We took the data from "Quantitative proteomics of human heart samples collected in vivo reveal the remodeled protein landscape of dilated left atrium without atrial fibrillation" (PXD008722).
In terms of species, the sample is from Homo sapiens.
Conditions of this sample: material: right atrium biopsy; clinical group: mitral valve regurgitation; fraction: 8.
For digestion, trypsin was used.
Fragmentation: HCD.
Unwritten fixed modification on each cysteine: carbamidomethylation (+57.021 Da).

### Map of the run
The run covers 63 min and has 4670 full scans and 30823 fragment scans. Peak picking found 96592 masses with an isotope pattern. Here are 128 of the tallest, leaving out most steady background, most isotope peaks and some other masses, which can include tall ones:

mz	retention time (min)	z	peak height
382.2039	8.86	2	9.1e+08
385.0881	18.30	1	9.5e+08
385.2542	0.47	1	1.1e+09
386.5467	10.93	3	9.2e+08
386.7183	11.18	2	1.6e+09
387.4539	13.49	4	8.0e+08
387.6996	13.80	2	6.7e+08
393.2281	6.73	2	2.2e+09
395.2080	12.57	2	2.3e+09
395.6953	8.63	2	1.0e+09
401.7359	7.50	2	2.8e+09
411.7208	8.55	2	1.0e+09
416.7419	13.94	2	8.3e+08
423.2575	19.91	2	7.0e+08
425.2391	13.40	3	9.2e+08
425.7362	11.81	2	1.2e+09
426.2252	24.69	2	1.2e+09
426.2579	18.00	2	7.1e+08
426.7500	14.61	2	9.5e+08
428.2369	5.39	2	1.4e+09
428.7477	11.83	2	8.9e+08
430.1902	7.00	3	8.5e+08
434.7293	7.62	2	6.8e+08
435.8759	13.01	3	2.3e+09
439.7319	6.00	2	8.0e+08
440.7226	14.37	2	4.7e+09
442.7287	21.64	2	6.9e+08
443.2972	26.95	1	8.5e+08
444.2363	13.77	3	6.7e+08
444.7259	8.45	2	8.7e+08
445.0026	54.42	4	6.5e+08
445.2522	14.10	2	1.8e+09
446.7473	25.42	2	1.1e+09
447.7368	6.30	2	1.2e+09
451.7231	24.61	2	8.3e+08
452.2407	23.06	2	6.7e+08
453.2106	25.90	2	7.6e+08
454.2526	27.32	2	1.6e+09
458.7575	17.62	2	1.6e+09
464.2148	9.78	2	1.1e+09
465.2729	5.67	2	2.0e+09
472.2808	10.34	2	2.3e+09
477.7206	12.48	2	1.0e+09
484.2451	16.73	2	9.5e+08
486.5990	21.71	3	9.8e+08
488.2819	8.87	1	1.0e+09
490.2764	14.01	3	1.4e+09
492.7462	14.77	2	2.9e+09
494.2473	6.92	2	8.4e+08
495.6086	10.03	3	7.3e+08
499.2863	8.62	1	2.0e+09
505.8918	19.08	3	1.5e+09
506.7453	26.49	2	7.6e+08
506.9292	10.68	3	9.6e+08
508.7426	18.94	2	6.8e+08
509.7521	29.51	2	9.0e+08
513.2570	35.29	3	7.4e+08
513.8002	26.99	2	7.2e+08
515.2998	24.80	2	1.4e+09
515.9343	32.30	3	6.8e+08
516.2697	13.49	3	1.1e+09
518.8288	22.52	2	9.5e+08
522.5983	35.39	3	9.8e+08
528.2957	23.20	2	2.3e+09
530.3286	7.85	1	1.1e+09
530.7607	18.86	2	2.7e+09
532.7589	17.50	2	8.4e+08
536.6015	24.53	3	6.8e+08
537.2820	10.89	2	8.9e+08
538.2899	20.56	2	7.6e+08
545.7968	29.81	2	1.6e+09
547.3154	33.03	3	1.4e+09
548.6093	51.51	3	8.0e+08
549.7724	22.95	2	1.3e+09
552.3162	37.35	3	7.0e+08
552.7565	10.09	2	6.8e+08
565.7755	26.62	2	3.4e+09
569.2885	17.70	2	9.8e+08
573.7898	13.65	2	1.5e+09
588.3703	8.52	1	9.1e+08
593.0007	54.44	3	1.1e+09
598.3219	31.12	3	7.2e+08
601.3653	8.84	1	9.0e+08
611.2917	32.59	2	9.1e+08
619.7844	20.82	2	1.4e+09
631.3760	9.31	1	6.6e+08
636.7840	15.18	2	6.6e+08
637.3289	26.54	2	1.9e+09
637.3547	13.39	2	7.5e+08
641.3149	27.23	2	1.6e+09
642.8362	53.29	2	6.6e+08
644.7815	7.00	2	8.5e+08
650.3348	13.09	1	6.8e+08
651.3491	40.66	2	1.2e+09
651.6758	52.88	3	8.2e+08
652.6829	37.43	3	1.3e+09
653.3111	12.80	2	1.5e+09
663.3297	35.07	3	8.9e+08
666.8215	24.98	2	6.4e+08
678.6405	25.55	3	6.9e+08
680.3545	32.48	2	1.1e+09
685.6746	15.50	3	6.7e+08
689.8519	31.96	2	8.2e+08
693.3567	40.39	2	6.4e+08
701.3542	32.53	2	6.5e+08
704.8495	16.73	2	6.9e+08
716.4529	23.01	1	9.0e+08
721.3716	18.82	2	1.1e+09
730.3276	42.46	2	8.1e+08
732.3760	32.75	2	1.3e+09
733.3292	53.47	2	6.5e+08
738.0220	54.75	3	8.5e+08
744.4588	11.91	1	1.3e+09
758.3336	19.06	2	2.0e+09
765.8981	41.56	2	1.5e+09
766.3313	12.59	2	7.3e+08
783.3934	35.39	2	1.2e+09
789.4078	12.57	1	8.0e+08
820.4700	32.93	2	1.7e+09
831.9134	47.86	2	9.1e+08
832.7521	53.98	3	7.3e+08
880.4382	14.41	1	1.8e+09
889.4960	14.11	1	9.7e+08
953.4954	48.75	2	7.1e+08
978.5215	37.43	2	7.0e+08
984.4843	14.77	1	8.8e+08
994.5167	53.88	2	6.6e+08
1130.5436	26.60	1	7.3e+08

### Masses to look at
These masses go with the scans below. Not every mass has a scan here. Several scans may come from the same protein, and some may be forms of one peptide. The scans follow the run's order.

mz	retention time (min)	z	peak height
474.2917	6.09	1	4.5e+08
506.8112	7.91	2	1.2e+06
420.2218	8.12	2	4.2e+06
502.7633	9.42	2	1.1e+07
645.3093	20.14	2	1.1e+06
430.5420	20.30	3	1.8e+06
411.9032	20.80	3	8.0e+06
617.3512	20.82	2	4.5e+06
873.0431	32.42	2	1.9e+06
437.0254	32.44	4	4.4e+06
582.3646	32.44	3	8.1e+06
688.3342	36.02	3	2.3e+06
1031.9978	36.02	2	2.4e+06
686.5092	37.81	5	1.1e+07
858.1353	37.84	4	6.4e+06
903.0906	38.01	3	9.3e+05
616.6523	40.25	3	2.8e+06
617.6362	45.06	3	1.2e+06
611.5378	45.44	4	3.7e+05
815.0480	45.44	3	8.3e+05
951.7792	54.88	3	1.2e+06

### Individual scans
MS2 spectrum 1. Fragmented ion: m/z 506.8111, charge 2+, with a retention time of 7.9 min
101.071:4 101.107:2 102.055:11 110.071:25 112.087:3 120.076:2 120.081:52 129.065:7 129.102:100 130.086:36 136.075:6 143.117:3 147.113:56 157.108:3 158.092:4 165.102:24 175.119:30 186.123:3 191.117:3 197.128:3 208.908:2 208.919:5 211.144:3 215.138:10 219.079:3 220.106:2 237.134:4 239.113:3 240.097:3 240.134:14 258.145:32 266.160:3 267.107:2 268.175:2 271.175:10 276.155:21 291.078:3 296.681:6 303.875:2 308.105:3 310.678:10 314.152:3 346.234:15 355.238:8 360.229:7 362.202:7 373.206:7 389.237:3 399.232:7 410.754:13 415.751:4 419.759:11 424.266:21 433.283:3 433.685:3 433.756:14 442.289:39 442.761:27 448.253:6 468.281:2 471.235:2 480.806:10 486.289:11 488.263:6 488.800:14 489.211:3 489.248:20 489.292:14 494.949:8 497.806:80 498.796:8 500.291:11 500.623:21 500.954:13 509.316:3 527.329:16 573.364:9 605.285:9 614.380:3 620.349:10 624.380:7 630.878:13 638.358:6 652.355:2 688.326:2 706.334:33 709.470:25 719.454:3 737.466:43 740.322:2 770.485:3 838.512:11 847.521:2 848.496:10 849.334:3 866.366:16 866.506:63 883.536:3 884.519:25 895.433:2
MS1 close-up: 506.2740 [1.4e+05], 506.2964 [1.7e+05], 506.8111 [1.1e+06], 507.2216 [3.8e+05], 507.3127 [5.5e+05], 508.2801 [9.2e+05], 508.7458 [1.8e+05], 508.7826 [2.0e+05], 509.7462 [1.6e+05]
Sequence: ELRKPLEK
Confidence: 0.99
Protein: Catenin delta-1 (CTNND1, O60716)
Ion assignments: K immonium 101.11, a1 102.06, R-NH3 immonium 112.09, y1-H2O 129.10, y1-NH3 130.09, y1 147.11, a2 215.14, y2-H2O 258.15, y2 276.16, b6-H2O(2+) 360.23, y3 389.24, b3 399.23, y7-H2O(2+) 433.28, b7(2+) 433.76, y7(2+) 442.29, y4-H2O 468.28, y4 486.29, precursor-H2O(2+) 497.81, b4-H2O 509.32, b4 527.33, y5 614.38, b5 624.38, a6 709.47, b6-H2O 719.45, b6 737.47, y6 770.49, a7 838.51, b7-H2O 848.50, b7 866.51

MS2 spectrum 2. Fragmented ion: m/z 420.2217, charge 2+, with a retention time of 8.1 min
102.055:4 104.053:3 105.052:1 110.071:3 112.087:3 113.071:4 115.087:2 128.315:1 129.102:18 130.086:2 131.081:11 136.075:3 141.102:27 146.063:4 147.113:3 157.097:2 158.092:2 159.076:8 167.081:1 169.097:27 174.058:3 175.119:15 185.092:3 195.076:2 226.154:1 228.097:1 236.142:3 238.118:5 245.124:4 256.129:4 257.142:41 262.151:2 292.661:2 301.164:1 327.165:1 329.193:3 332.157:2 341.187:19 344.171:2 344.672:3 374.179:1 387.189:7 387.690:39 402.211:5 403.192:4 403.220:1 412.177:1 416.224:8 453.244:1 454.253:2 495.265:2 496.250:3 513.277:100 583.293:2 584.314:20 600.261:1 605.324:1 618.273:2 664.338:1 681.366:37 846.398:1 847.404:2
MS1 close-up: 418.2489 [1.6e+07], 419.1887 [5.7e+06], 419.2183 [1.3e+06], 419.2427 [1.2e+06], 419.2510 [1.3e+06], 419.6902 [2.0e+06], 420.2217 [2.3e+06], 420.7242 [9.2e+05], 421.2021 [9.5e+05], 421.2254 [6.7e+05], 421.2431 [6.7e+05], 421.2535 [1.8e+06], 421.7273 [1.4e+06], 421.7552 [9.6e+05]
Sequence: ASPAPSGPR
Confidence: 0.99
Protein: RNA-binding protein 20 (RBM20, Q5T481)
Ion assignments: R-NH3 immonium 112.09, a2 131.08, int PA-CO 141.10, int SP-CO 157.10, y1-NH3 158.09, b2 159.08, int SP-H2O 167.08, int PA 169.10, y1 175.12, int SP 185.09, b3-H2O 238.12, b3 256.13, y5(2+) 257.14, y6(2+) 292.66, b4 327.17, y3 329.19, y7(2+) 341.19, y4 416.22, y5-H2O 495.27, y5-NH3 496.25, y5 513.28, y6 584.31, y7-NH3 664.34, y7 681.37

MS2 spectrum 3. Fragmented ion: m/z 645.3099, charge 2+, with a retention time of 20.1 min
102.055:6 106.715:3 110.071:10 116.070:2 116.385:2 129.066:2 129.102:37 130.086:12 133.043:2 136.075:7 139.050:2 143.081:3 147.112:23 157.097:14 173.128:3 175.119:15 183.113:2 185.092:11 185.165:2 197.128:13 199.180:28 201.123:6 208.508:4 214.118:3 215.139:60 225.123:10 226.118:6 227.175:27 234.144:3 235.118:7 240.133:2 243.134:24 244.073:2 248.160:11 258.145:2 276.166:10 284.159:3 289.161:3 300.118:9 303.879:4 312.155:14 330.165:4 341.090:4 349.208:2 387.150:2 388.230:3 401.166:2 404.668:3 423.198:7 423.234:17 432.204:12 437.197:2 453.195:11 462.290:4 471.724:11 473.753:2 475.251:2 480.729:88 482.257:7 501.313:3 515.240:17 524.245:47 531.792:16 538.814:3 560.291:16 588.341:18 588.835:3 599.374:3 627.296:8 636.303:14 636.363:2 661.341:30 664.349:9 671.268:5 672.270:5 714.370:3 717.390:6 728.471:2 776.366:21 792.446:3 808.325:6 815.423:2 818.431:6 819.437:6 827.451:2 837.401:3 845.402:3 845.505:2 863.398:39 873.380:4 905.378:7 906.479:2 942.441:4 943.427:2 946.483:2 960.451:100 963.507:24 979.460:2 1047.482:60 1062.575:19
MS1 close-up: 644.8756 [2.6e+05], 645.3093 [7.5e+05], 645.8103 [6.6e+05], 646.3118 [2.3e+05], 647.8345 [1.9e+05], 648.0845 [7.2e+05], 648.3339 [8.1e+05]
Sequence: ELSPSDTHFTR
Confidence: 0.99
Protein: Fibronectin type III and SPRY domain-containing protein 2 (FSD2, A1L4K1)
Ion assignments: a1 102.06, H immonium 110.07, int SP-CO 157.10, int LS-CO 173.13, y1 175.12, int LS-H2O 183.11, int SP 185.09, int LS 201.12, a2 215.14, b2-H2O 225.12, b2 243.13, y2 276.17, int PSD 300.12, b3-H2O 312.16, b3 330.17, int SPSD 387.15, int PSDT 401.17, y7-H2O(2+) 423.20, y3 423.23, y7(2+) 432.20, y8-H2O(2+) 471.72, y8(2+) 480.73, y9-H2O(2+) 515.24, y9(2+) 524.25, y4 560.29, precursor-H2O(2+) 636.30, y5 661.34, y6 776.37, y7 863.40, y8-H2O 942.44, y8-NH3 943.43, y8 960.45, y9 1047.48
Likely co-fragmented peptide: LLVGNKSDLTTK (2+, m/z 644.88): y1 147.11, b2 227.18, y2 248.16, y3 349.21, y4 462.29, y6 664.35, y7 792.45, y9 963.51, y10 1062.58

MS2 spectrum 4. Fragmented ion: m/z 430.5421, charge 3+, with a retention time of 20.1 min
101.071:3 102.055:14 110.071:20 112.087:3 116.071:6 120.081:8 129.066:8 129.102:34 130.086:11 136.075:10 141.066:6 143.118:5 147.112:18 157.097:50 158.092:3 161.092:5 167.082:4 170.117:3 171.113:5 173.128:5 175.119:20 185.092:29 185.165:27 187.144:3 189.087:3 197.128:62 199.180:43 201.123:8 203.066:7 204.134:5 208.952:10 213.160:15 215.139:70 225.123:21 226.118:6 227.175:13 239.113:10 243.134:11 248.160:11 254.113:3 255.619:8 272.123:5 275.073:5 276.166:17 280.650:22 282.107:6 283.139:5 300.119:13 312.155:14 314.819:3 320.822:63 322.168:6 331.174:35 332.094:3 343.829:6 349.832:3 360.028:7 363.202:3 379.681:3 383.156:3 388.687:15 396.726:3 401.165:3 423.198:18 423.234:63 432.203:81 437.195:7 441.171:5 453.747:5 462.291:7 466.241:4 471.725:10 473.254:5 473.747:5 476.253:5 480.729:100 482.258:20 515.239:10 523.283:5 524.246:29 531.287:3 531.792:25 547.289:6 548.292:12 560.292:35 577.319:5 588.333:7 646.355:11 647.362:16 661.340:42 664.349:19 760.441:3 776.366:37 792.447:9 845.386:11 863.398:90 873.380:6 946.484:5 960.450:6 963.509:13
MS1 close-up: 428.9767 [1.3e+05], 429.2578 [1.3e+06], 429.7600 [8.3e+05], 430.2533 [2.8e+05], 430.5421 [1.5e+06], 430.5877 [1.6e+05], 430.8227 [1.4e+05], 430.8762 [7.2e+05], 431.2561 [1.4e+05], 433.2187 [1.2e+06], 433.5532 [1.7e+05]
The same neutral mass as scan 3, at another charge and at about the same time. Shared peaks include that scan's y4, y5, y6, y7, y7(2+), y8, y8(2+) and y9(2+).
Sequence: ELSPSDTHFTR
Confidence: 0.99
Protein: Fibronectin type III and SPRY domain-containing protein 2 (FSD2, A1L4K1)
Ion assignments: a1 102.06, H immonium 110.07, R-NH3 immonium 112.09, F immonium 120.08, int SP-CO 157.10, y1-NH3 158.09, int SP-H2O 167.08, int LS-CO 173.13, y1 175.12, int SP 185.09, int LS 201.12, int SD 203.07, a2 215.14, b2-H2O 225.12, int TH 239.11, b2 243.13, int SPS-H2O 254.11, int SPS 272.12, y2 276.17, y4(2+) 280.65, int PSD-H2O 282.11, int PSD 300.12, b3-H2O 312.16, y8(3+) 320.82, y5-H2O(2+) 322.17, y5(2+) 331.17, y9(3+) 349.83, y6-H2O(2+) 379.68, y6(2+) 388.69, int PSDT 401.17, y7-H2O(2+) 423.20, y3 423.23, y7(2+) 432.20, int SDTH 441.17, y8-H2O(2+) 471.73, y8(2+) 480.73, y9-H2O(2+) 515.24, y9(2+) 524.25, y4 560.29, y5 661.34, y6 776.37, y7-H2O 845.39, y7 863.40, y8 960.45
Likely co-fragmented peptide: LLVGNKSDLTTK (3+, m/z 430.25): y1 147.11, b2 227.18, y2 248.16, y4 462.29, y5 577.32, y6 664.35, y7 792.45, y9 963.51

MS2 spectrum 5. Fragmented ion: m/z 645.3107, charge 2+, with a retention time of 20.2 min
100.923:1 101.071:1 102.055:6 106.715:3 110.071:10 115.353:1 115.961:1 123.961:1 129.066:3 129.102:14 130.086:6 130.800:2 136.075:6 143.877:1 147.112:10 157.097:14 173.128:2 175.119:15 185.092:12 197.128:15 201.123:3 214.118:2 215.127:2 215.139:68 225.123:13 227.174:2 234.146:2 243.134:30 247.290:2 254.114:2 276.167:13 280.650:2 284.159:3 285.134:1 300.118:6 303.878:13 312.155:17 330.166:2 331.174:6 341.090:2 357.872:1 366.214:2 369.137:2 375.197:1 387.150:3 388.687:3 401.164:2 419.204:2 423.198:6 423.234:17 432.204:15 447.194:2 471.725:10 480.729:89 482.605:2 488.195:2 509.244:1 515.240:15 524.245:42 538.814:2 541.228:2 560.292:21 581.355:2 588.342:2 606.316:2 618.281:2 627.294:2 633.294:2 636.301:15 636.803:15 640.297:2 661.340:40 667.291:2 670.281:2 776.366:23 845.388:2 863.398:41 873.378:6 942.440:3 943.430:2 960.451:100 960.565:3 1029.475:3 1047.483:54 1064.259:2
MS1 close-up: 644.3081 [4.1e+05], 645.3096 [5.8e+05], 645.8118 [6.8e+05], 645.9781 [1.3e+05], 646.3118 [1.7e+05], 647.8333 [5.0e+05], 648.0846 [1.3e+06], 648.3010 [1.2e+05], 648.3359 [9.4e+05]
The same precursor as scan 3 and at about the same time. The peaks in common include scan 3's y5, y6, y7, y7(2+), y8, y8(2+), y9 and y9(2+).
Sequence: ELSPSDTHFTR
Confidence: 0.99
Protein: Fibronectin type III and SPRY domain-containing protein 2 (FSD2, A1L4K1)
Ion assignments: a1 102.06, H immonium 110.07, int SP-CO 157.10, int LS-CO 173.13, y1 175.12, int SP 185.09, int LS 201.12, a2 215.14, b2-H2O 225.12, b2 243.13, y2 276.17, int HF 285.13, int PSD 300.12, b3-H2O 312.16, b3 330.17, y5(2+) 331.17, int SPSD 387.15, y6(2+) 388.69, int PSDT 401.16, y7-H2O(2+) 423.20, y3 423.23, y7(2+) 432.20, y8-H2O(2+) 471.73, y8(2+) 480.73, y9-H2O(2+) 515.24, y9(2+) 524.25, y4 560.29, precursor-H2O(2+) 636.30, precursor-H2O(2+) M+1 636.80, y5 661.34, y6 776.37, y7-H2O 845.39, y7 863.40, y8-H2O 942.44, y8-NH3 943.43, y8 960.45, y9-H2O 1029.48, y9 1047.48

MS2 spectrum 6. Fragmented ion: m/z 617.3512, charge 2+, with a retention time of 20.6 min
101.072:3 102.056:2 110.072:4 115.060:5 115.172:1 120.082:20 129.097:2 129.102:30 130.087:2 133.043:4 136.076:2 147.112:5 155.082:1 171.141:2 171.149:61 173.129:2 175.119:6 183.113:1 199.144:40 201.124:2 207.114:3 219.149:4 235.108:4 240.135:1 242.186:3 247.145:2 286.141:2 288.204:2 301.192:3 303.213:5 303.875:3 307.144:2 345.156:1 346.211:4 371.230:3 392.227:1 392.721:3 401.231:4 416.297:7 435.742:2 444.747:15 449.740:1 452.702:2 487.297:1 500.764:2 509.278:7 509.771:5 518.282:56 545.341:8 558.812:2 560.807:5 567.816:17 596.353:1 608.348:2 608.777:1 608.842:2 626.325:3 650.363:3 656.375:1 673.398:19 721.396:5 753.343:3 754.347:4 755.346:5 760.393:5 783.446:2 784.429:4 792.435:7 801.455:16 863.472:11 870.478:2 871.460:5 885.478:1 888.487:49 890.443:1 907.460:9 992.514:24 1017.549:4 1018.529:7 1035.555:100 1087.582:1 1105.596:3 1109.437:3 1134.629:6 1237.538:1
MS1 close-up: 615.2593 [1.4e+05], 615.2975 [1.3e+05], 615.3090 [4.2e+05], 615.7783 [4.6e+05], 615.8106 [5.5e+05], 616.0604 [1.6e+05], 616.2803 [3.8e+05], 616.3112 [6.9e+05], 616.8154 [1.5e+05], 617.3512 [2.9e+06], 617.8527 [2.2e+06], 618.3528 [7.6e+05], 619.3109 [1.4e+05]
Sequence: VVFSQQELRK
Confidence: 0.99
Protein: Isoform 2 of Methionine-R-sulfoxide reductase B3 (MSRB3, Q8IXL7-2) (or a close relative)
Ion assignments: Q immonium 101.07, E immonium 102.06, F immonium 120.08, y1-H2O 129.10, y1-NH3 130.09, y1 147.11, a2 171.15, b2 199.14, int FS-CO 207.11, int VF-CO 219.15, int FS 235.11, int VF 247.15, y2 303.21, b3 346.21, y6-H2O(2+) 392.23, y6-NH3(2+) 392.72, y6(2+) 401.23, y3 416.30, y7-H2O(2+) 435.74, y7(2+) 444.75, y8-H2O(2+) 509.28, y8-NH3(2+) 509.77, y8(2+) 518.28, y4 545.34, y9-H2O(2+) 558.81, y9(2+) 567.82, precursor-H2O(2+) 608.35, precursor-NH3(2+) 608.84, y5-NH3 656.38, y5 673.40, y6-H2O 783.45, y6-NH3 784.43, y6 801.46, y7-H2O 870.48, y7-NH3 871.46, y7 888.49, y8-H2O 1017.55, y8-NH3 1018.53, y8 1035.56, b9 1087.58, y9 1134.63

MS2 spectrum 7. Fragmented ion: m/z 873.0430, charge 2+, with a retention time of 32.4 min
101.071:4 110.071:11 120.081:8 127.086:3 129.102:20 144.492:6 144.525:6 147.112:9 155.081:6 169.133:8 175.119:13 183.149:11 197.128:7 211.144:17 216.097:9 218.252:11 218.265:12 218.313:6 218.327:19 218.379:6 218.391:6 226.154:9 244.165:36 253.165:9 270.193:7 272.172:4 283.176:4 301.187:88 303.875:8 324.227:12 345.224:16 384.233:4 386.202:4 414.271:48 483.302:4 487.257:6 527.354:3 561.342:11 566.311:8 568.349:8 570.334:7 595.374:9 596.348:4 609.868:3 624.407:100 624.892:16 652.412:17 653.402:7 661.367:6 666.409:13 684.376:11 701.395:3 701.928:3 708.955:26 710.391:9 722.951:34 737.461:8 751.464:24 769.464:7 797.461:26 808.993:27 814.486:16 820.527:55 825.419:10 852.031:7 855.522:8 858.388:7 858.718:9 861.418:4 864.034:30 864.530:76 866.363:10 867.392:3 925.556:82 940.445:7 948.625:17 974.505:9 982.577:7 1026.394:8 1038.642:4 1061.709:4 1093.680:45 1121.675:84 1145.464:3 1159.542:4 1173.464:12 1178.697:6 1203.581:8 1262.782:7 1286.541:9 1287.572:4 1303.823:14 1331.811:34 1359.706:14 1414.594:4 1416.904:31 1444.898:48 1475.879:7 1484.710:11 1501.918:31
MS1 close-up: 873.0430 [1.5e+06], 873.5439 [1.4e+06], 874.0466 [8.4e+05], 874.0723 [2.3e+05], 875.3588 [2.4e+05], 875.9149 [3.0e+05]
Sequence: LRNVSNLKPVPLIGPK
Confidence: 0.99
Protein: Saccharopine dehydrogenase-like oxidoreductase (SCCPDH, Q8NBX0)
Ion assignments: int GP-CO 127.09, y1-H2O 129.10, y1 147.11, int GP 155.08, int PV-CO 169.13, int PL-CO 183.15, int PV 197.13, int PL 211.14, y2-H2O 226.15, y2 244.17, b2-NH3 253.17, b2 270.19, y3-H2O 283.18, y3 301.19, int PLI 324.23, b3 384.23, y4 414.27, b4 483.30, y5 527.35, b10(2+) 561.34, b5 570.33, b11(2+) 609.87, y6 624.41, b12(2+) 666.41, b6 684.38, b13(2+) 722.95, b14(2+) 751.46, a7 769.46, b7 797.46, y8 820.53, precursor-H2O(2+) 864.03, precursor-NH3(2+) 864.53, b8 925.56, y9 948.63, y10 1061.71, a10 1093.68, b10 1121.68, y12 1262.78, a12 1303.82, b12 1331.81, a13 1416.90, b13 1444.90, y14 1475.88, b14 1501.92

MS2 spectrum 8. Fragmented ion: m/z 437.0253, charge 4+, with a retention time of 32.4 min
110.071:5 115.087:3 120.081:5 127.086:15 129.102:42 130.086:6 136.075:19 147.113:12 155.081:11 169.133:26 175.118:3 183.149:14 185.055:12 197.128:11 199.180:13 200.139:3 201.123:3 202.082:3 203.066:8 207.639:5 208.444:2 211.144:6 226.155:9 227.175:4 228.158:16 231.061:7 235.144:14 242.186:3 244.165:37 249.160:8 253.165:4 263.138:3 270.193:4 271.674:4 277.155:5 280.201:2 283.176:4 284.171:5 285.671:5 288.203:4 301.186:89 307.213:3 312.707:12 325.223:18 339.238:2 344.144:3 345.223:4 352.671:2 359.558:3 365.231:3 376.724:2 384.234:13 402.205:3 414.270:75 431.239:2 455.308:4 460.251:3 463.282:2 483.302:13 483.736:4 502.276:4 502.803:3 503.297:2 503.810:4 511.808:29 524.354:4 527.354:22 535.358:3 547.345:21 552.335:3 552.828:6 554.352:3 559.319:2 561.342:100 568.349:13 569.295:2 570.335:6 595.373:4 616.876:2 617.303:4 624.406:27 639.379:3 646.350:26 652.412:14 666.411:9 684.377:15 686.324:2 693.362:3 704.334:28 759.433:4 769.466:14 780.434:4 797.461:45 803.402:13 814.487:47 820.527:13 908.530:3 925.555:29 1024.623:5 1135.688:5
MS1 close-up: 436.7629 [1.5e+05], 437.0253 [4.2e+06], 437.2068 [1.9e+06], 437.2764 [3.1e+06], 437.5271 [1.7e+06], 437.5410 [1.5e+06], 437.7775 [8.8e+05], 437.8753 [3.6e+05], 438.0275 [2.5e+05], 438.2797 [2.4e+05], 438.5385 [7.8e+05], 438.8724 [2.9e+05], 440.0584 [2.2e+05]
Same neutral mass as scan 7, in a different charge state and at about the same time. The peaks in common include that scan's b12(2+), y1, y2, y3, y4, y5, y6 and y8.
Sequence: LRNVSNLKPVPLIGPK
Confidence: 0.99
Protein: Saccharopine dehydrogenase-like oxidoreductase (SCCPDH, Q8NBX0)
Ion assignments: b2-NH3(2+) 127.09, y1-H2O 129.10, y1-NH3 130.09, y1 147.11, int GP 155.08, int PV-CO 169.13, int PL-CO 183.15, int PV 197.13, int LI-CO 199.18, int SN 202.08, y4(2+) 207.64, int PL 211.14, y2-H2O 226.16, int LI 227.18, int LK 242.19, y2 244.17, b2-NH3 253.17, b2 270.19, b5-NH3(2+) 277.16, y3-H2O 283.18, b5(2+) 285.67, y3 301.19, y6(2+) 312.71, int KPV 325.22, int LKP 339.24, b3 384.23, y4 414.27, a4 455.31, b8(2+) 463.28, b4 483.30, b9-H2O(2+) 502.80, b9-NH3(2+) 503.30, b9(2+) 511.81, y5 527.35, b10-NH3(2+) 552.83, b10(2+) 561.34, b5 570.34, y6 624.41, b12(2+) 666.41, b6 684.38, a7 769.47, b7-NH3 780.43, b7 797.46, y8 820.53, b8-NH3 908.53, b8 925.56
Likely co-fragmented peptide: DDLYVSDAFHK (3+, m/z 437.21): b2 231.06, y2 284.17, b3 344.14, y3 431.24, y4 502.28, y5 617.30, y6 704.33, y7 803.40

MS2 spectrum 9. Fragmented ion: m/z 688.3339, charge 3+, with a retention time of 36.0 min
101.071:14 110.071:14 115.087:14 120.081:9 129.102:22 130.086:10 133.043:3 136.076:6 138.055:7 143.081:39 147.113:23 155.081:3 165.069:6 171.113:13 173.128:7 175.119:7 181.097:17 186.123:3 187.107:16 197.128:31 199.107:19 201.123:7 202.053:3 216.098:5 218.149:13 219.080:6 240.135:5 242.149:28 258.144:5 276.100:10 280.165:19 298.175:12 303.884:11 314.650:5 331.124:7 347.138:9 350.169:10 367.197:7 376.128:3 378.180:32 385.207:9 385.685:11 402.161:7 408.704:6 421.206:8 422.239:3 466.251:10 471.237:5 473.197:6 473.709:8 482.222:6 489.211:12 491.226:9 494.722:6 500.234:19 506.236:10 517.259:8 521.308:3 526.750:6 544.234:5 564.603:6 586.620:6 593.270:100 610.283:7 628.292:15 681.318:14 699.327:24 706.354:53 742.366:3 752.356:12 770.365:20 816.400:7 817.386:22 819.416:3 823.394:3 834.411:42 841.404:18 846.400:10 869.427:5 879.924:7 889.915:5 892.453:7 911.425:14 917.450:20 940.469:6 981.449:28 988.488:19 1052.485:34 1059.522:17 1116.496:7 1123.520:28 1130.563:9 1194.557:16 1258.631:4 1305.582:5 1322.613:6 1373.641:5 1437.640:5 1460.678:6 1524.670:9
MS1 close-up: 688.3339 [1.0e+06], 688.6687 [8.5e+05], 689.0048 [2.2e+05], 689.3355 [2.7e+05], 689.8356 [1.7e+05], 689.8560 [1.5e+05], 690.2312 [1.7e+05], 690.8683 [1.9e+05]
Sequence: AAVPTVSDQAAAM[Oxidation]QLSQCAK
Confidence: 0.99
Protein: Talin-2 (TLN2, Q9Y4G6)
Ion assignments: Q immonium 101.07, a2 115.09, y1-H2O 129.10, y1-NH3 130.09, C(cam) immonium 133.04, b2 143.08, y1 147.11, int AV 171.11, int PT-H2O 181.10, int VS 187.11, int VP 197.13, int PT 199.11, y2-NH3 201.12, int SQ 216.10, y2 218.15, int AM[Oxidation] 219.08, b3 242.15, int M[Oxidation]Q 276.10, int VPT-H2O 280.17, int VPT 298.18, int SDQ 331.12, int AM[Oxidation]Q 347.14, int SQC 376.13, y3 378.18, int PTVS 385.21, int SDQA 402.16, y7-H2O(2+) 408.70, b5-H2O 422.24, y8-H2O(2+) 482.22, y4-NH3 489.21, y8(2+) 491.23, int PTVSD 500.23, y4 506.24, b6-H2O 521.31, y9(2+) 526.75, y5 593.27, int PTVSDQ 628.29, y6 706.35, y7-H2O 816.40, y7-NH3 817.39, y7 834.41, b9 869.43, y17(2+) 911.43, y8-CH4SO 917.45, b10 940.47, y8 981.45, y9-CH4SO 988.49, y9 1052.49, y10-CH4SO 1059.52, y10 1123.52, y11-CH4SO 1130.56, y11 1194.56, y12-NH3 1305.58, y12 1322.61, y13-CH4SO 1373.64, y13 1437.64, y14-CH4SO 1460.68, y14 1524.67

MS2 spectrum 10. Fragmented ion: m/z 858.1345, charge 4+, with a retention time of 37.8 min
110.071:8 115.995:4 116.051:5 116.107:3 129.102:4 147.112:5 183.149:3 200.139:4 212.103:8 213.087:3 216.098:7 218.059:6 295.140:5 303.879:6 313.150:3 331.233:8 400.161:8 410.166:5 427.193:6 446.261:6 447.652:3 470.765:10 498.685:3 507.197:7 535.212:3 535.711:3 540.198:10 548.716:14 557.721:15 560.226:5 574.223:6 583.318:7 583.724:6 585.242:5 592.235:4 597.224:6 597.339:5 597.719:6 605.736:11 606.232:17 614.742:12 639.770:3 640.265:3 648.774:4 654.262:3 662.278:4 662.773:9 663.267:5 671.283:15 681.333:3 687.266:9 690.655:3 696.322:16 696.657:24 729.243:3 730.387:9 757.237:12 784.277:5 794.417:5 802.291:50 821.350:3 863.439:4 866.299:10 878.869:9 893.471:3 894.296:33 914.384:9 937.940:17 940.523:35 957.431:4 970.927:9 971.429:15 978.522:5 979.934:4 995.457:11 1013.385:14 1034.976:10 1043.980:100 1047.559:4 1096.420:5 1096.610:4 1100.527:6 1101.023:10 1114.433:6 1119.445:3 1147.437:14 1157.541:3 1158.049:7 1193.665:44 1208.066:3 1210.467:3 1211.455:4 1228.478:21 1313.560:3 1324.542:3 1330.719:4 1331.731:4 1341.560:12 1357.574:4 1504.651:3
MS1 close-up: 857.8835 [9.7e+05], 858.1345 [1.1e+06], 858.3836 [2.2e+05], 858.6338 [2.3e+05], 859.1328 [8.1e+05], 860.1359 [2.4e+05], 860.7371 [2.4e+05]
Sequence: GCGQHFDPNTNLPDSCCHHPGVPIFHDALK as its M+2 isotope
Confidence: 0.99
Protein: Integrin beta-1-binding protein 2 (ITGB1BP2, Q9UKP3)
Ion assignments: H immonium 110.07, y1-H2O 129.10, y1 147.11, int PN 212.10, int DP 213.09, int NT 216.10, b2 218.06, int PNT-H2O 295.14, int PNT 313.15, y3 331.23, int HFD 400.16, int PNTN 427.19, y4 446.26, y8(2+) 470.77, b9-NH3(2+) 498.69, b9(2+) 507.20, b5 540.20, b10-H2O(2+) 548.72, b10(2+) 557.72, y5 583.32, y11(2+) 597.34, b11-H2O(2+) 605.74, b11-NH3(2+) 606.23, b11(2+) 614.74, b12-H2O(2+) 662.28, b12-NH3(2+) 662.77, b12(2+) 671.28, int PIFHDA 681.33, b6 687.27, y18(3+) 696.32, y18(3+) M+1 696.66, y6 730.39, int PDSCCH 757.24, b7-H2O 784.28, b7 802.29, y16(2+) 937.94, y8 940.52, y17(2+) 995.46, b9 1013.39, y18-H2O(2+) 1034.98, y18(2+) 1043.98, b10-H2O 1096.42, y10 1096.61, y19(2+) 1100.53, y19(2+) M+1 1101.02, b10 1114.43, y20(2+) 1157.54, y20(2+) M+1 1158.05, y11 1193.67, y21(2+) 1208.07, b11-H2O 1210.47, b11-NH3 1211.46, b11 1228.48, a12 1313.56, b12-NH3 1324.54, y12 1330.72, y12 M+1 1331.73, b12 1341.56

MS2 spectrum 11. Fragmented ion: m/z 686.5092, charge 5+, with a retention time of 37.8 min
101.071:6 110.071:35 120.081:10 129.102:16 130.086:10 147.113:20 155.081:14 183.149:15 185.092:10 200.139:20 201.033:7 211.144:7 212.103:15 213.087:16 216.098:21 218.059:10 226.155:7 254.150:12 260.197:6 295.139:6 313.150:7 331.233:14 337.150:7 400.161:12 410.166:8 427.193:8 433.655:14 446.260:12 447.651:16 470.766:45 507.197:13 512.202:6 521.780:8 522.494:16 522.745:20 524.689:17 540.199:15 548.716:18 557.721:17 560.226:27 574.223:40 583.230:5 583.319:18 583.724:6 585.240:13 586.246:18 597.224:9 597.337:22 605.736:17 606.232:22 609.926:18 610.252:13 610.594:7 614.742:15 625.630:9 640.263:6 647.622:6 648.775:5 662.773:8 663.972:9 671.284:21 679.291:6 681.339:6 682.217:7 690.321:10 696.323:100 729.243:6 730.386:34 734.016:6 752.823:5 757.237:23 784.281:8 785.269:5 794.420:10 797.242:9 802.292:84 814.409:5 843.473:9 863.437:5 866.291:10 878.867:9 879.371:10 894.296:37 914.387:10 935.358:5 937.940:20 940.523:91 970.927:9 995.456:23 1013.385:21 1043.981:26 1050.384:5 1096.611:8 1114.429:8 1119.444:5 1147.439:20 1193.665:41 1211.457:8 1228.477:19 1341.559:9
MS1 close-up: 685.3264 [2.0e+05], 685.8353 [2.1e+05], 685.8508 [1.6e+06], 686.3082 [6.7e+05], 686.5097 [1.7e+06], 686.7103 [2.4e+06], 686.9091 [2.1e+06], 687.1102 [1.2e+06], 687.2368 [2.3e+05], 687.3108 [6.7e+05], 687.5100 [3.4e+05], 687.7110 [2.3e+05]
Sequence: GCGQHFDPNTNLPDSCCHHPGVPIFHDALK as its M+1 isotope
Confidence: 0.99
Protein: Integrin beta-1-binding protein 2 (ITGB1BP2, Q9UKP3)
Ion assignments: Q immonium 101.07, H immonium 110.07, F immonium 120.08, y1-H2O 129.10, y1-NH3 130.09, y1 147.11, int PG 155.08, int LP-CO 183.15, int DP-CO 185.09, int LP 211.14, int PN 212.10, int DP 213.09, int NT 216.10, b2 218.06, int PGV 254.15, y2 260.20, int PNT-H2O 295.14, int PNT 313.15, y3 331.23, int HFD 400.16, int PNTN 427.19, y4 446.26, y8(2+) 470.77, b9(2+) 507.20, a5 512.20, b5 540.20, b10-H2O(2+) 548.72, b10(2+) 557.72, y5 583.32, y11(2+) 597.34, b11-H2O(2+) 605.74, b11-NH3(2+) 606.23, b11(2+) 614.74, y16(3+) 625.63, b12-NH3(2+) 662.77, y17(3+) 663.97, b12(2+) 671.28, int PIFHDA 681.34, y18(3+) 696.32, y6 730.39, y19(3+) 734.02, int PDSCCH 757.24, b7-H2O 784.28, b7-NH3 785.27, b7 802.29, y14(2+) 814.41, y7 843.47, y16(2+) 937.94, y8 940.52, y17(2+) 995.46, b9 1013.39, y18(2+) 1043.98, y10 1096.61, b10 1114.43, y11 1193.67, b11-NH3 1211.46, b11 1228.48, b12 1341.56

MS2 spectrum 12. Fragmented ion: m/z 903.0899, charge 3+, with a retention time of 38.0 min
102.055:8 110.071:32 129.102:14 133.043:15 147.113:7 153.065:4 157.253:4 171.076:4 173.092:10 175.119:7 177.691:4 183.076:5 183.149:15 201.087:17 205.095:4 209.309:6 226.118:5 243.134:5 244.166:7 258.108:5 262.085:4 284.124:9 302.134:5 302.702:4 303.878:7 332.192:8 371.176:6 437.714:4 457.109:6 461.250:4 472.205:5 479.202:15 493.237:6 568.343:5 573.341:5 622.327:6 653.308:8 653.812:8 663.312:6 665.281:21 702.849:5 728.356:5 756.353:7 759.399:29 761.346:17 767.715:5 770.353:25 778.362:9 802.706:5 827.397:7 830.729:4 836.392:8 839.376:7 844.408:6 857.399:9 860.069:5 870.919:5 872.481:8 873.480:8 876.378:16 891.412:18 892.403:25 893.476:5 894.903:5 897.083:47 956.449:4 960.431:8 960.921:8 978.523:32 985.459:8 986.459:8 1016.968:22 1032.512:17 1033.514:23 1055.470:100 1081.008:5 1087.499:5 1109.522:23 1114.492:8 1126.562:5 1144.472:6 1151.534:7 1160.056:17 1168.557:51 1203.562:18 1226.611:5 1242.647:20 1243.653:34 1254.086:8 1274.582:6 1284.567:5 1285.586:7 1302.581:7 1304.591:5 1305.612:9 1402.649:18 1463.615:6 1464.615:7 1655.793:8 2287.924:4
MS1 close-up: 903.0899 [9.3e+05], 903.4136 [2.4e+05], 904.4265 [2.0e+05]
Sequence: EATSTGKLNQENEHIYNLWCSGR
Confidence: 0.99
Protein: PAT complex subunit CCDC47 (CCDC47, Q96A33)
Ion assignments: a1 102.06, H immonium 110.07, C(cam) immonium 133.04, a2 173.09, y1 175.12, b2-H2O 183.08, b2 201.09, int QE 258.11, b3-H2O 284.12, b3 302.13, b5-H2O 472.21, y4 479.20, y10(2+) 653.31, y10(2+) M+1 653.81, y5 665.28, y6-NH3 761.35, b14(2+) 770.35, y6 778.36, y20(3+) 802.71, y21(3+) 836.39, y13(2+) 839.38, y22(3+) 860.07, y7 892.40, precursor-H2O(3+) 897.08, b17-H2O(2+) 956.45, y15(2+) 960.43, y16(2+) 1016.97, y8 1055.47, y17(2+) 1081.01, y18(2+) 1109.52, y9-NH3 1151.53, y19(2+) 1160.06, y9 1168.56, y20(2+) 1203.56, y21(2+) 1254.09, y10 1305.61, b13 1402.65

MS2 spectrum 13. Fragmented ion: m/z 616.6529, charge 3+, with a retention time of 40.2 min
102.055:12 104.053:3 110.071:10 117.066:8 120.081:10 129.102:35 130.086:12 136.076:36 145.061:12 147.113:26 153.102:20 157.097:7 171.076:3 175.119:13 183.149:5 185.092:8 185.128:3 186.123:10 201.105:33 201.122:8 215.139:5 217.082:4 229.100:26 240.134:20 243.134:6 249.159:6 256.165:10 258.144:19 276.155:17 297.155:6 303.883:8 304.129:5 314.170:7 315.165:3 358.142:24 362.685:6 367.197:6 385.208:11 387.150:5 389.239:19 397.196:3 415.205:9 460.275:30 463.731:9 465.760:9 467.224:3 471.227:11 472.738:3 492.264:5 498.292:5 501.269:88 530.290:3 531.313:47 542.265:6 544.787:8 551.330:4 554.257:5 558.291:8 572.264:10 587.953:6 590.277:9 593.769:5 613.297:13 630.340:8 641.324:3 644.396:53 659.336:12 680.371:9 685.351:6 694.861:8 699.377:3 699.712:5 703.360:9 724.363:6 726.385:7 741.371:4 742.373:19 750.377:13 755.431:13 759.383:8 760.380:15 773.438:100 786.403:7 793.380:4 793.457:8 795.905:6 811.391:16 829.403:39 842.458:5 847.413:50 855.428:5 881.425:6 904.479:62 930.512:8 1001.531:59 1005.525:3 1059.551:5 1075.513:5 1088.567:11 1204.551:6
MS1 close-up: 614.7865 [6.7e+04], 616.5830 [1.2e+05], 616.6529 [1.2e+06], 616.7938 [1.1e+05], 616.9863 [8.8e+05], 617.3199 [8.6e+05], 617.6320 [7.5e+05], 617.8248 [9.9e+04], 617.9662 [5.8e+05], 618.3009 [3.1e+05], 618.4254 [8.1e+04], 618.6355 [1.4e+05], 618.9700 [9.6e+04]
Sequence: GSLGKDTTSPMELAALEK
Confidence: 0.99
Protein: Phosphofurin acidic cluster sorting protein 1 (PACS1, Q6VY07)
Ion assignments: E immonium 102.06, M immonium 104.05, a2 117.07, y1-H2O 129.10, y1-NH3 130.09, b2 145.06, y1 147.11, int SP-CO 157.10, int SP 185.09, int LA 185.13, int GK 186.12, int PM-CO 201.11, int SL 201.12, int EL-CO 215.14, int DT 217.08, int PM 229.10, b3-H2O 240.13, int EL 243.13, int LAA 256.17, b3 258.14, y2 276.16, b4-H2O 297.16, int ELA 314.17, b4 315.17, int PME 358.14, int ELAA 385.21, y3 389.24, b9-H2O(2+) 415.21, y4 460.28, b10-H2O(2+) 463.73, int PMEL 471.23, b10(2+) 472.74, y9-H2O(2+) 492.26, y9(2+) 501.27, a6 530.29, y5 531.31, int PMELA 542.27, y10(2+) 544.79, b6 558.29, b12-H2O(2+) 593.77, int PMELAA 613.30, b7-H2O 641.32, y6 644.40, b7 659.34, b8-H2O 742.37, y7-H2O 755.43, b8 760.38, y7 773.44, y15(2+) 795.91, b9-H2O 829.40, b9 847.41, y8 904.48, y9 1001.53, b11 1075.51, y10 1088.57, b12 1204.55

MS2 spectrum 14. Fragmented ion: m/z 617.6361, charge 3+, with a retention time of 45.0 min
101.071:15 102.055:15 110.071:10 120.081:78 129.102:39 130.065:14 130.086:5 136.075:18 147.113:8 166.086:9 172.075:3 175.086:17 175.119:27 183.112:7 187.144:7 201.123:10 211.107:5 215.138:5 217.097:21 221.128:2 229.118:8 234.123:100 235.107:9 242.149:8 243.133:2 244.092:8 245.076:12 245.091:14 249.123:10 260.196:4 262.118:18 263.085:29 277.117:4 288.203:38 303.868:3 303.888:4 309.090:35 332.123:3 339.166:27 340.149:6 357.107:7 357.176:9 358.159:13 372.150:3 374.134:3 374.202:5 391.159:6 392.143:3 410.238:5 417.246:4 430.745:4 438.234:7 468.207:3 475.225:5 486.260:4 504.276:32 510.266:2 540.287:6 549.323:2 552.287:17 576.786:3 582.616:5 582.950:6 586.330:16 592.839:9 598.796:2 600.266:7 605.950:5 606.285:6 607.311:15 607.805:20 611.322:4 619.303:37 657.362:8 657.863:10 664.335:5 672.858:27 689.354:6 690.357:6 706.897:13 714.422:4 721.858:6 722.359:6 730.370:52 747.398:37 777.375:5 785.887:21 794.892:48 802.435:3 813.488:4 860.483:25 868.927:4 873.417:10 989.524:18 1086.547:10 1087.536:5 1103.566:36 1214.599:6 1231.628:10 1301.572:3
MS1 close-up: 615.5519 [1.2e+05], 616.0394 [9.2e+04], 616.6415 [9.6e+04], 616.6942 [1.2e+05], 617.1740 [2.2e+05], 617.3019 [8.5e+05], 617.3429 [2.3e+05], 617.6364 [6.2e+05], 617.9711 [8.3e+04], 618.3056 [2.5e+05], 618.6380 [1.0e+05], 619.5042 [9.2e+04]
Sequence: NFEDLQNEIKDSEIR as its M+1 isotope
Confidence: 0.99
Protein: Probable oxidoreductase PXDNL (PXDNL, A1KZ92)
Ion assignments: Q immonium 101.07, E immonium 102.06, F immonium 120.08, y1 175.12, int DL-CO 201.12, int EI-CO 215.14, int DL 229.12, a2 234.12, int LQ 242.15, int EI 243.13, int NE 244.09, int ED 245.08, b2-NH3 245.09, int FE-CO 249.12, b2 262.12, int FE 277.12, y2 288.20, int EDL-H2O 340.15, int DLQ 357.18, int EDL 358.16, int QNE 372.15, b3-NH3 374.13, y6(2+) 374.20, b3 391.16, int FED 392.14, y3 417.25, y7(2+) 430.75, y4 504.28, y9(2+) 552.29, y10-H2O(2+) 607.31, y10-NH3(2+) 607.81, y5 619.30, y11(2+) 672.86, y12-NH3(2+) 721.86, y12-NH3(2+) M+1 722.36, y12(2+) 730.37, y6 747.40, y13-H2O(2+) 785.89, y13(2+) 794.89, y7 860.48, y8 989.52, y9-NH3 1086.55, y9 1103.57, y10-NH3 1214.60, y10 1231.63

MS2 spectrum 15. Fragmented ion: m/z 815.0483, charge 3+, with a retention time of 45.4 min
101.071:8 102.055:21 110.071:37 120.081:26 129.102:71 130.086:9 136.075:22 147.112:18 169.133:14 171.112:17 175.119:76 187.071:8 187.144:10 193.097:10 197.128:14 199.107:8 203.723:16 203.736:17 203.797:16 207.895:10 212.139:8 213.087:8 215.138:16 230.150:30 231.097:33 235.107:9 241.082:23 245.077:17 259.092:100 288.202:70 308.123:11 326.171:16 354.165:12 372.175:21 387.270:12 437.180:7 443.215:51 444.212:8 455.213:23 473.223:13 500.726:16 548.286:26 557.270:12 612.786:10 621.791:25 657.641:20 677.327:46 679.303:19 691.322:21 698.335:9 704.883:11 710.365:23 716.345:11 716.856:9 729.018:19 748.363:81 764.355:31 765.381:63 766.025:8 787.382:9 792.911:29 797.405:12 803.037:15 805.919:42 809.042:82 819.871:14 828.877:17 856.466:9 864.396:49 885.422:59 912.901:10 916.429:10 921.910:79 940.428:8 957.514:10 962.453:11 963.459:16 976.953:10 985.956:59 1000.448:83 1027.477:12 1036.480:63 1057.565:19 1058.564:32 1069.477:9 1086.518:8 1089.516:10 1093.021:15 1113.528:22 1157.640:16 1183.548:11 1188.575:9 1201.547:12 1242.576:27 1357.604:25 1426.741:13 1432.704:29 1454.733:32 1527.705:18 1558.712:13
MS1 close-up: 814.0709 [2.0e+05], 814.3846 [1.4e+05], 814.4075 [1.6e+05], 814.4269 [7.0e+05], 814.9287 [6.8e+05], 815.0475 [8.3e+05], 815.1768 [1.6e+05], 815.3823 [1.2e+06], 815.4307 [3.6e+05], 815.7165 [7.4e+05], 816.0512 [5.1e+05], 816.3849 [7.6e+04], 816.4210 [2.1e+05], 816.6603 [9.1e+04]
Sequence: EEITKDAEGLDEIDHAEMELR
Confidence: 0.99
Protein: Plasma membrane calcium-transporting ATPase 4 (ATP2B4, P23634)
Ion assignments: a1 102.06, H immonium 110.07, int GL 171.11, y1 175.12, int DA 187.07, int IT-CO 187.14, int IT-H2O 197.13, int TK-H2O 212.14, int IT 215.14, int TK 230.15, a2 231.10, b2-H2O 241.08, int DE 245.08, b2 259.09, y2 288.20, b3-H2O 354.17, b3 372.18, y7(2+) 443.22, b4-H2O 455.21, b4 473.22, y8(2+) 500.73, y4 548.29, y9(2+) 557.27, y10-H2O(2+) 612.79, y10(2+) 621.79, y5 677.33, y11(2+) 679.30, y18(3+) 691.32, b6-H2O 698.34, b6 716.35, y19(3+) 729.02, y6 748.36, y13(2+) 764.36, b7 787.38, precursor-H2O(3+) 809.04, y14-H2O(2+) 819.87, y14(2+) 828.88, y15(2+) 864.40, y7 885.42, y16-H2O(2+) 912.90, b8 916.43, y16(2+) 921.91, y17-H2O(2+) 976.95, y17(2+) 985.96, y8 1000.45, y18-H2O(2+) 1027.48, y18(2+) 1036.48, y19(2+) 1093.02, y9 1113.53, b11-H2O 1183.55, b11 1201.55, y10 1242.58, y11 1357.60, y13 1527.71, b14 1558.71

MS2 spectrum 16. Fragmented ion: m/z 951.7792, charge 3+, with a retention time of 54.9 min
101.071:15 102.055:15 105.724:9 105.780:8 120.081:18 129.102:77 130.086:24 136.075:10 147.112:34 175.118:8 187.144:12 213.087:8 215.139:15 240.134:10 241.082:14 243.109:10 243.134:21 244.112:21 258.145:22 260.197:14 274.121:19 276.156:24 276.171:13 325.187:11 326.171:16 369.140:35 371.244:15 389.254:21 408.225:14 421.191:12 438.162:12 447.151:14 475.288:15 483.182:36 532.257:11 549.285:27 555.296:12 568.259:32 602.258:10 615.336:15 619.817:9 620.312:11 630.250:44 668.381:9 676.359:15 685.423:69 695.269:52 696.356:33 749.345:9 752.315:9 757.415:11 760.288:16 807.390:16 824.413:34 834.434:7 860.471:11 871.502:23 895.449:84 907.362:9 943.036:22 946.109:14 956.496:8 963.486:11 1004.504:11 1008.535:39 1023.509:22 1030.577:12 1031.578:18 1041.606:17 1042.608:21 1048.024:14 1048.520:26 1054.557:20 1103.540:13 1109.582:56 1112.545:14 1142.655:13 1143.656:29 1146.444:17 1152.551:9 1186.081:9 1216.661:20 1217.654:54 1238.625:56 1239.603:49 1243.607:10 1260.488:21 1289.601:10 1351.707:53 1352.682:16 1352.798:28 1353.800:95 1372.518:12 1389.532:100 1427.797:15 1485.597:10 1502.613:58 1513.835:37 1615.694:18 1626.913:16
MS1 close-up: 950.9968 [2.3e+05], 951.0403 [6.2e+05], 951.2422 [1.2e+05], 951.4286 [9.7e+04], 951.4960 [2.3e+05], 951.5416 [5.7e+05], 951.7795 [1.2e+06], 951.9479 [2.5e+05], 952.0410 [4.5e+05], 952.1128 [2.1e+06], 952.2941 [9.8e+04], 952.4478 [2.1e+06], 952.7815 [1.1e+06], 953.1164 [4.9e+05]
Sequence: [Gln->pyro-Glu]-QEQNFESHYNEILETLAQKYEEK
Confidence: 0.99
Protein: Fibronectin type III and SPRY domain-containing protein 2 (FSD2, A1L4K1)
Ion assignments: Q immonium 101.07, E immonium 102.06, F immonium 120.08, y1-H2O 129.10, y1-NH3 130.09, Y immonium 136.08, y1 147.11, int TL-CO 187.14, a2 213.09, int TL 215.14, b2 241.08, int QN 243.11, int EI 243.13, y2-H2O 258.15, y2 276.16, b3 369.14, b4 483.18, y9(2+) 555.30, y4 568.26, a5 602.26, y10(2+) 619.82, b5 630.25, y11(2+) 676.36, b11(2+) 695.27, y5 696.36, y6-NH3 807.39, y6 824.41, y7 895.45, precursor-NH3(3+) 946.11, y16(2+) 1004.50, y8 1008.54, y17(2+) 1048.02, y17(2+) M+1 1048.52, y18-H2O(2+) 1103.54, y9 1109.58, y18(2+) 1112.55, b9 1146.44, y19(2+) 1186.08, y10 1238.63, b10 1260.49, b21(2+) 1289.60, y11 1351.71, b11-NH3 1372.52, b11 1389.53, b12-NH3 1485.60, b12 1502.61, b13 1615.69
Likely co-fragmented peptide: KFICPLTGLWPINTLK (2+, m/z 951.04): y2 260.20, b2 276.17, b3 389.25, y4 475.29, b4 549.29, y6 685.42, b7 860.47, y7 871.50, b9 1030.58, y9 1041.61, y10 1142.66, b10 1216.66, y12 1352.80

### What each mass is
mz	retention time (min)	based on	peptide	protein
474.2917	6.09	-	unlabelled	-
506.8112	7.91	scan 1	ELRKPLEK	CTNND1
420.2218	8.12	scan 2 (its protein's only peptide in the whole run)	ASPAPSGPR	RBM20 (rests on one peptide)
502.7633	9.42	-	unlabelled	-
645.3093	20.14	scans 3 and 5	ELSPSDTHFTR	FSD2
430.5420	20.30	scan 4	ELSPSDTHFTR	FSD2
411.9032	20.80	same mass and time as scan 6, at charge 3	VVFSQQELRK	MSRB3 (or a close relative)
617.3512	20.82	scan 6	VVFSQQELRK	MSRB3 (or a close relative)
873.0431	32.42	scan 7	LRNVSNLKPVPLIGPK	SCCPDH
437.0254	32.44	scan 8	LRNVSNLKPVPLIGPK	SCCPDH
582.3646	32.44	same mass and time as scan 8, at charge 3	LRNVSNLKPVPLIGPK	SCCPDH
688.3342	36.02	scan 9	AAVPTVSDQAAAM[Oxidation]QLSQCAK	TLN2
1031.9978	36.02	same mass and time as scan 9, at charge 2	AAVPTVSDQAAAM[Oxidation]QLSQCAK	TLN2
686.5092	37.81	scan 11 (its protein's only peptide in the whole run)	GCGQHFDPNTNLPDSCCHHPGVPIFHDALK as its M+1 isotope	ITGB1BP2 (rests on one peptide)
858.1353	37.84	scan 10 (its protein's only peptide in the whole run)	GCGQHFDPNTNLPDSCCHHPGVPIFHDALK as its M+2 isotope	ITGB1BP2 (rests on one peptide)
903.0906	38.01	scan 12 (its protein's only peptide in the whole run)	EATSTGKLNQENEHIYNLWCSGR	CCDC47 (rests on one peptide)
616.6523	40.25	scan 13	GSLGKDTTSPMELAALEK	PACS1
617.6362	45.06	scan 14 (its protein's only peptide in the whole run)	NFEDLQNEIKDSEIR as its M+1 isotope	PXDNL (rests on one peptide)
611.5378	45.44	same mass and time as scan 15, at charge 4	EEITKDAEGLDEIDHAEMELR	ATP2B4
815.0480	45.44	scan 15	EEITKDAEGLDEIDHAEMELR	ATP2B4
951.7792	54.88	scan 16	[Gln->pyro-Glu]-QEQNFESHYNEILETLAQKYEEK	FSD2

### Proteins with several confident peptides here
- Scans 3, 4, 5 and 16: 2 peptides of Fibronectin type III and SPRY domain-containing protein 2 (FSD2, A1L4K1). These scans cover residues 251-273 and 597-607 of its 749 residues.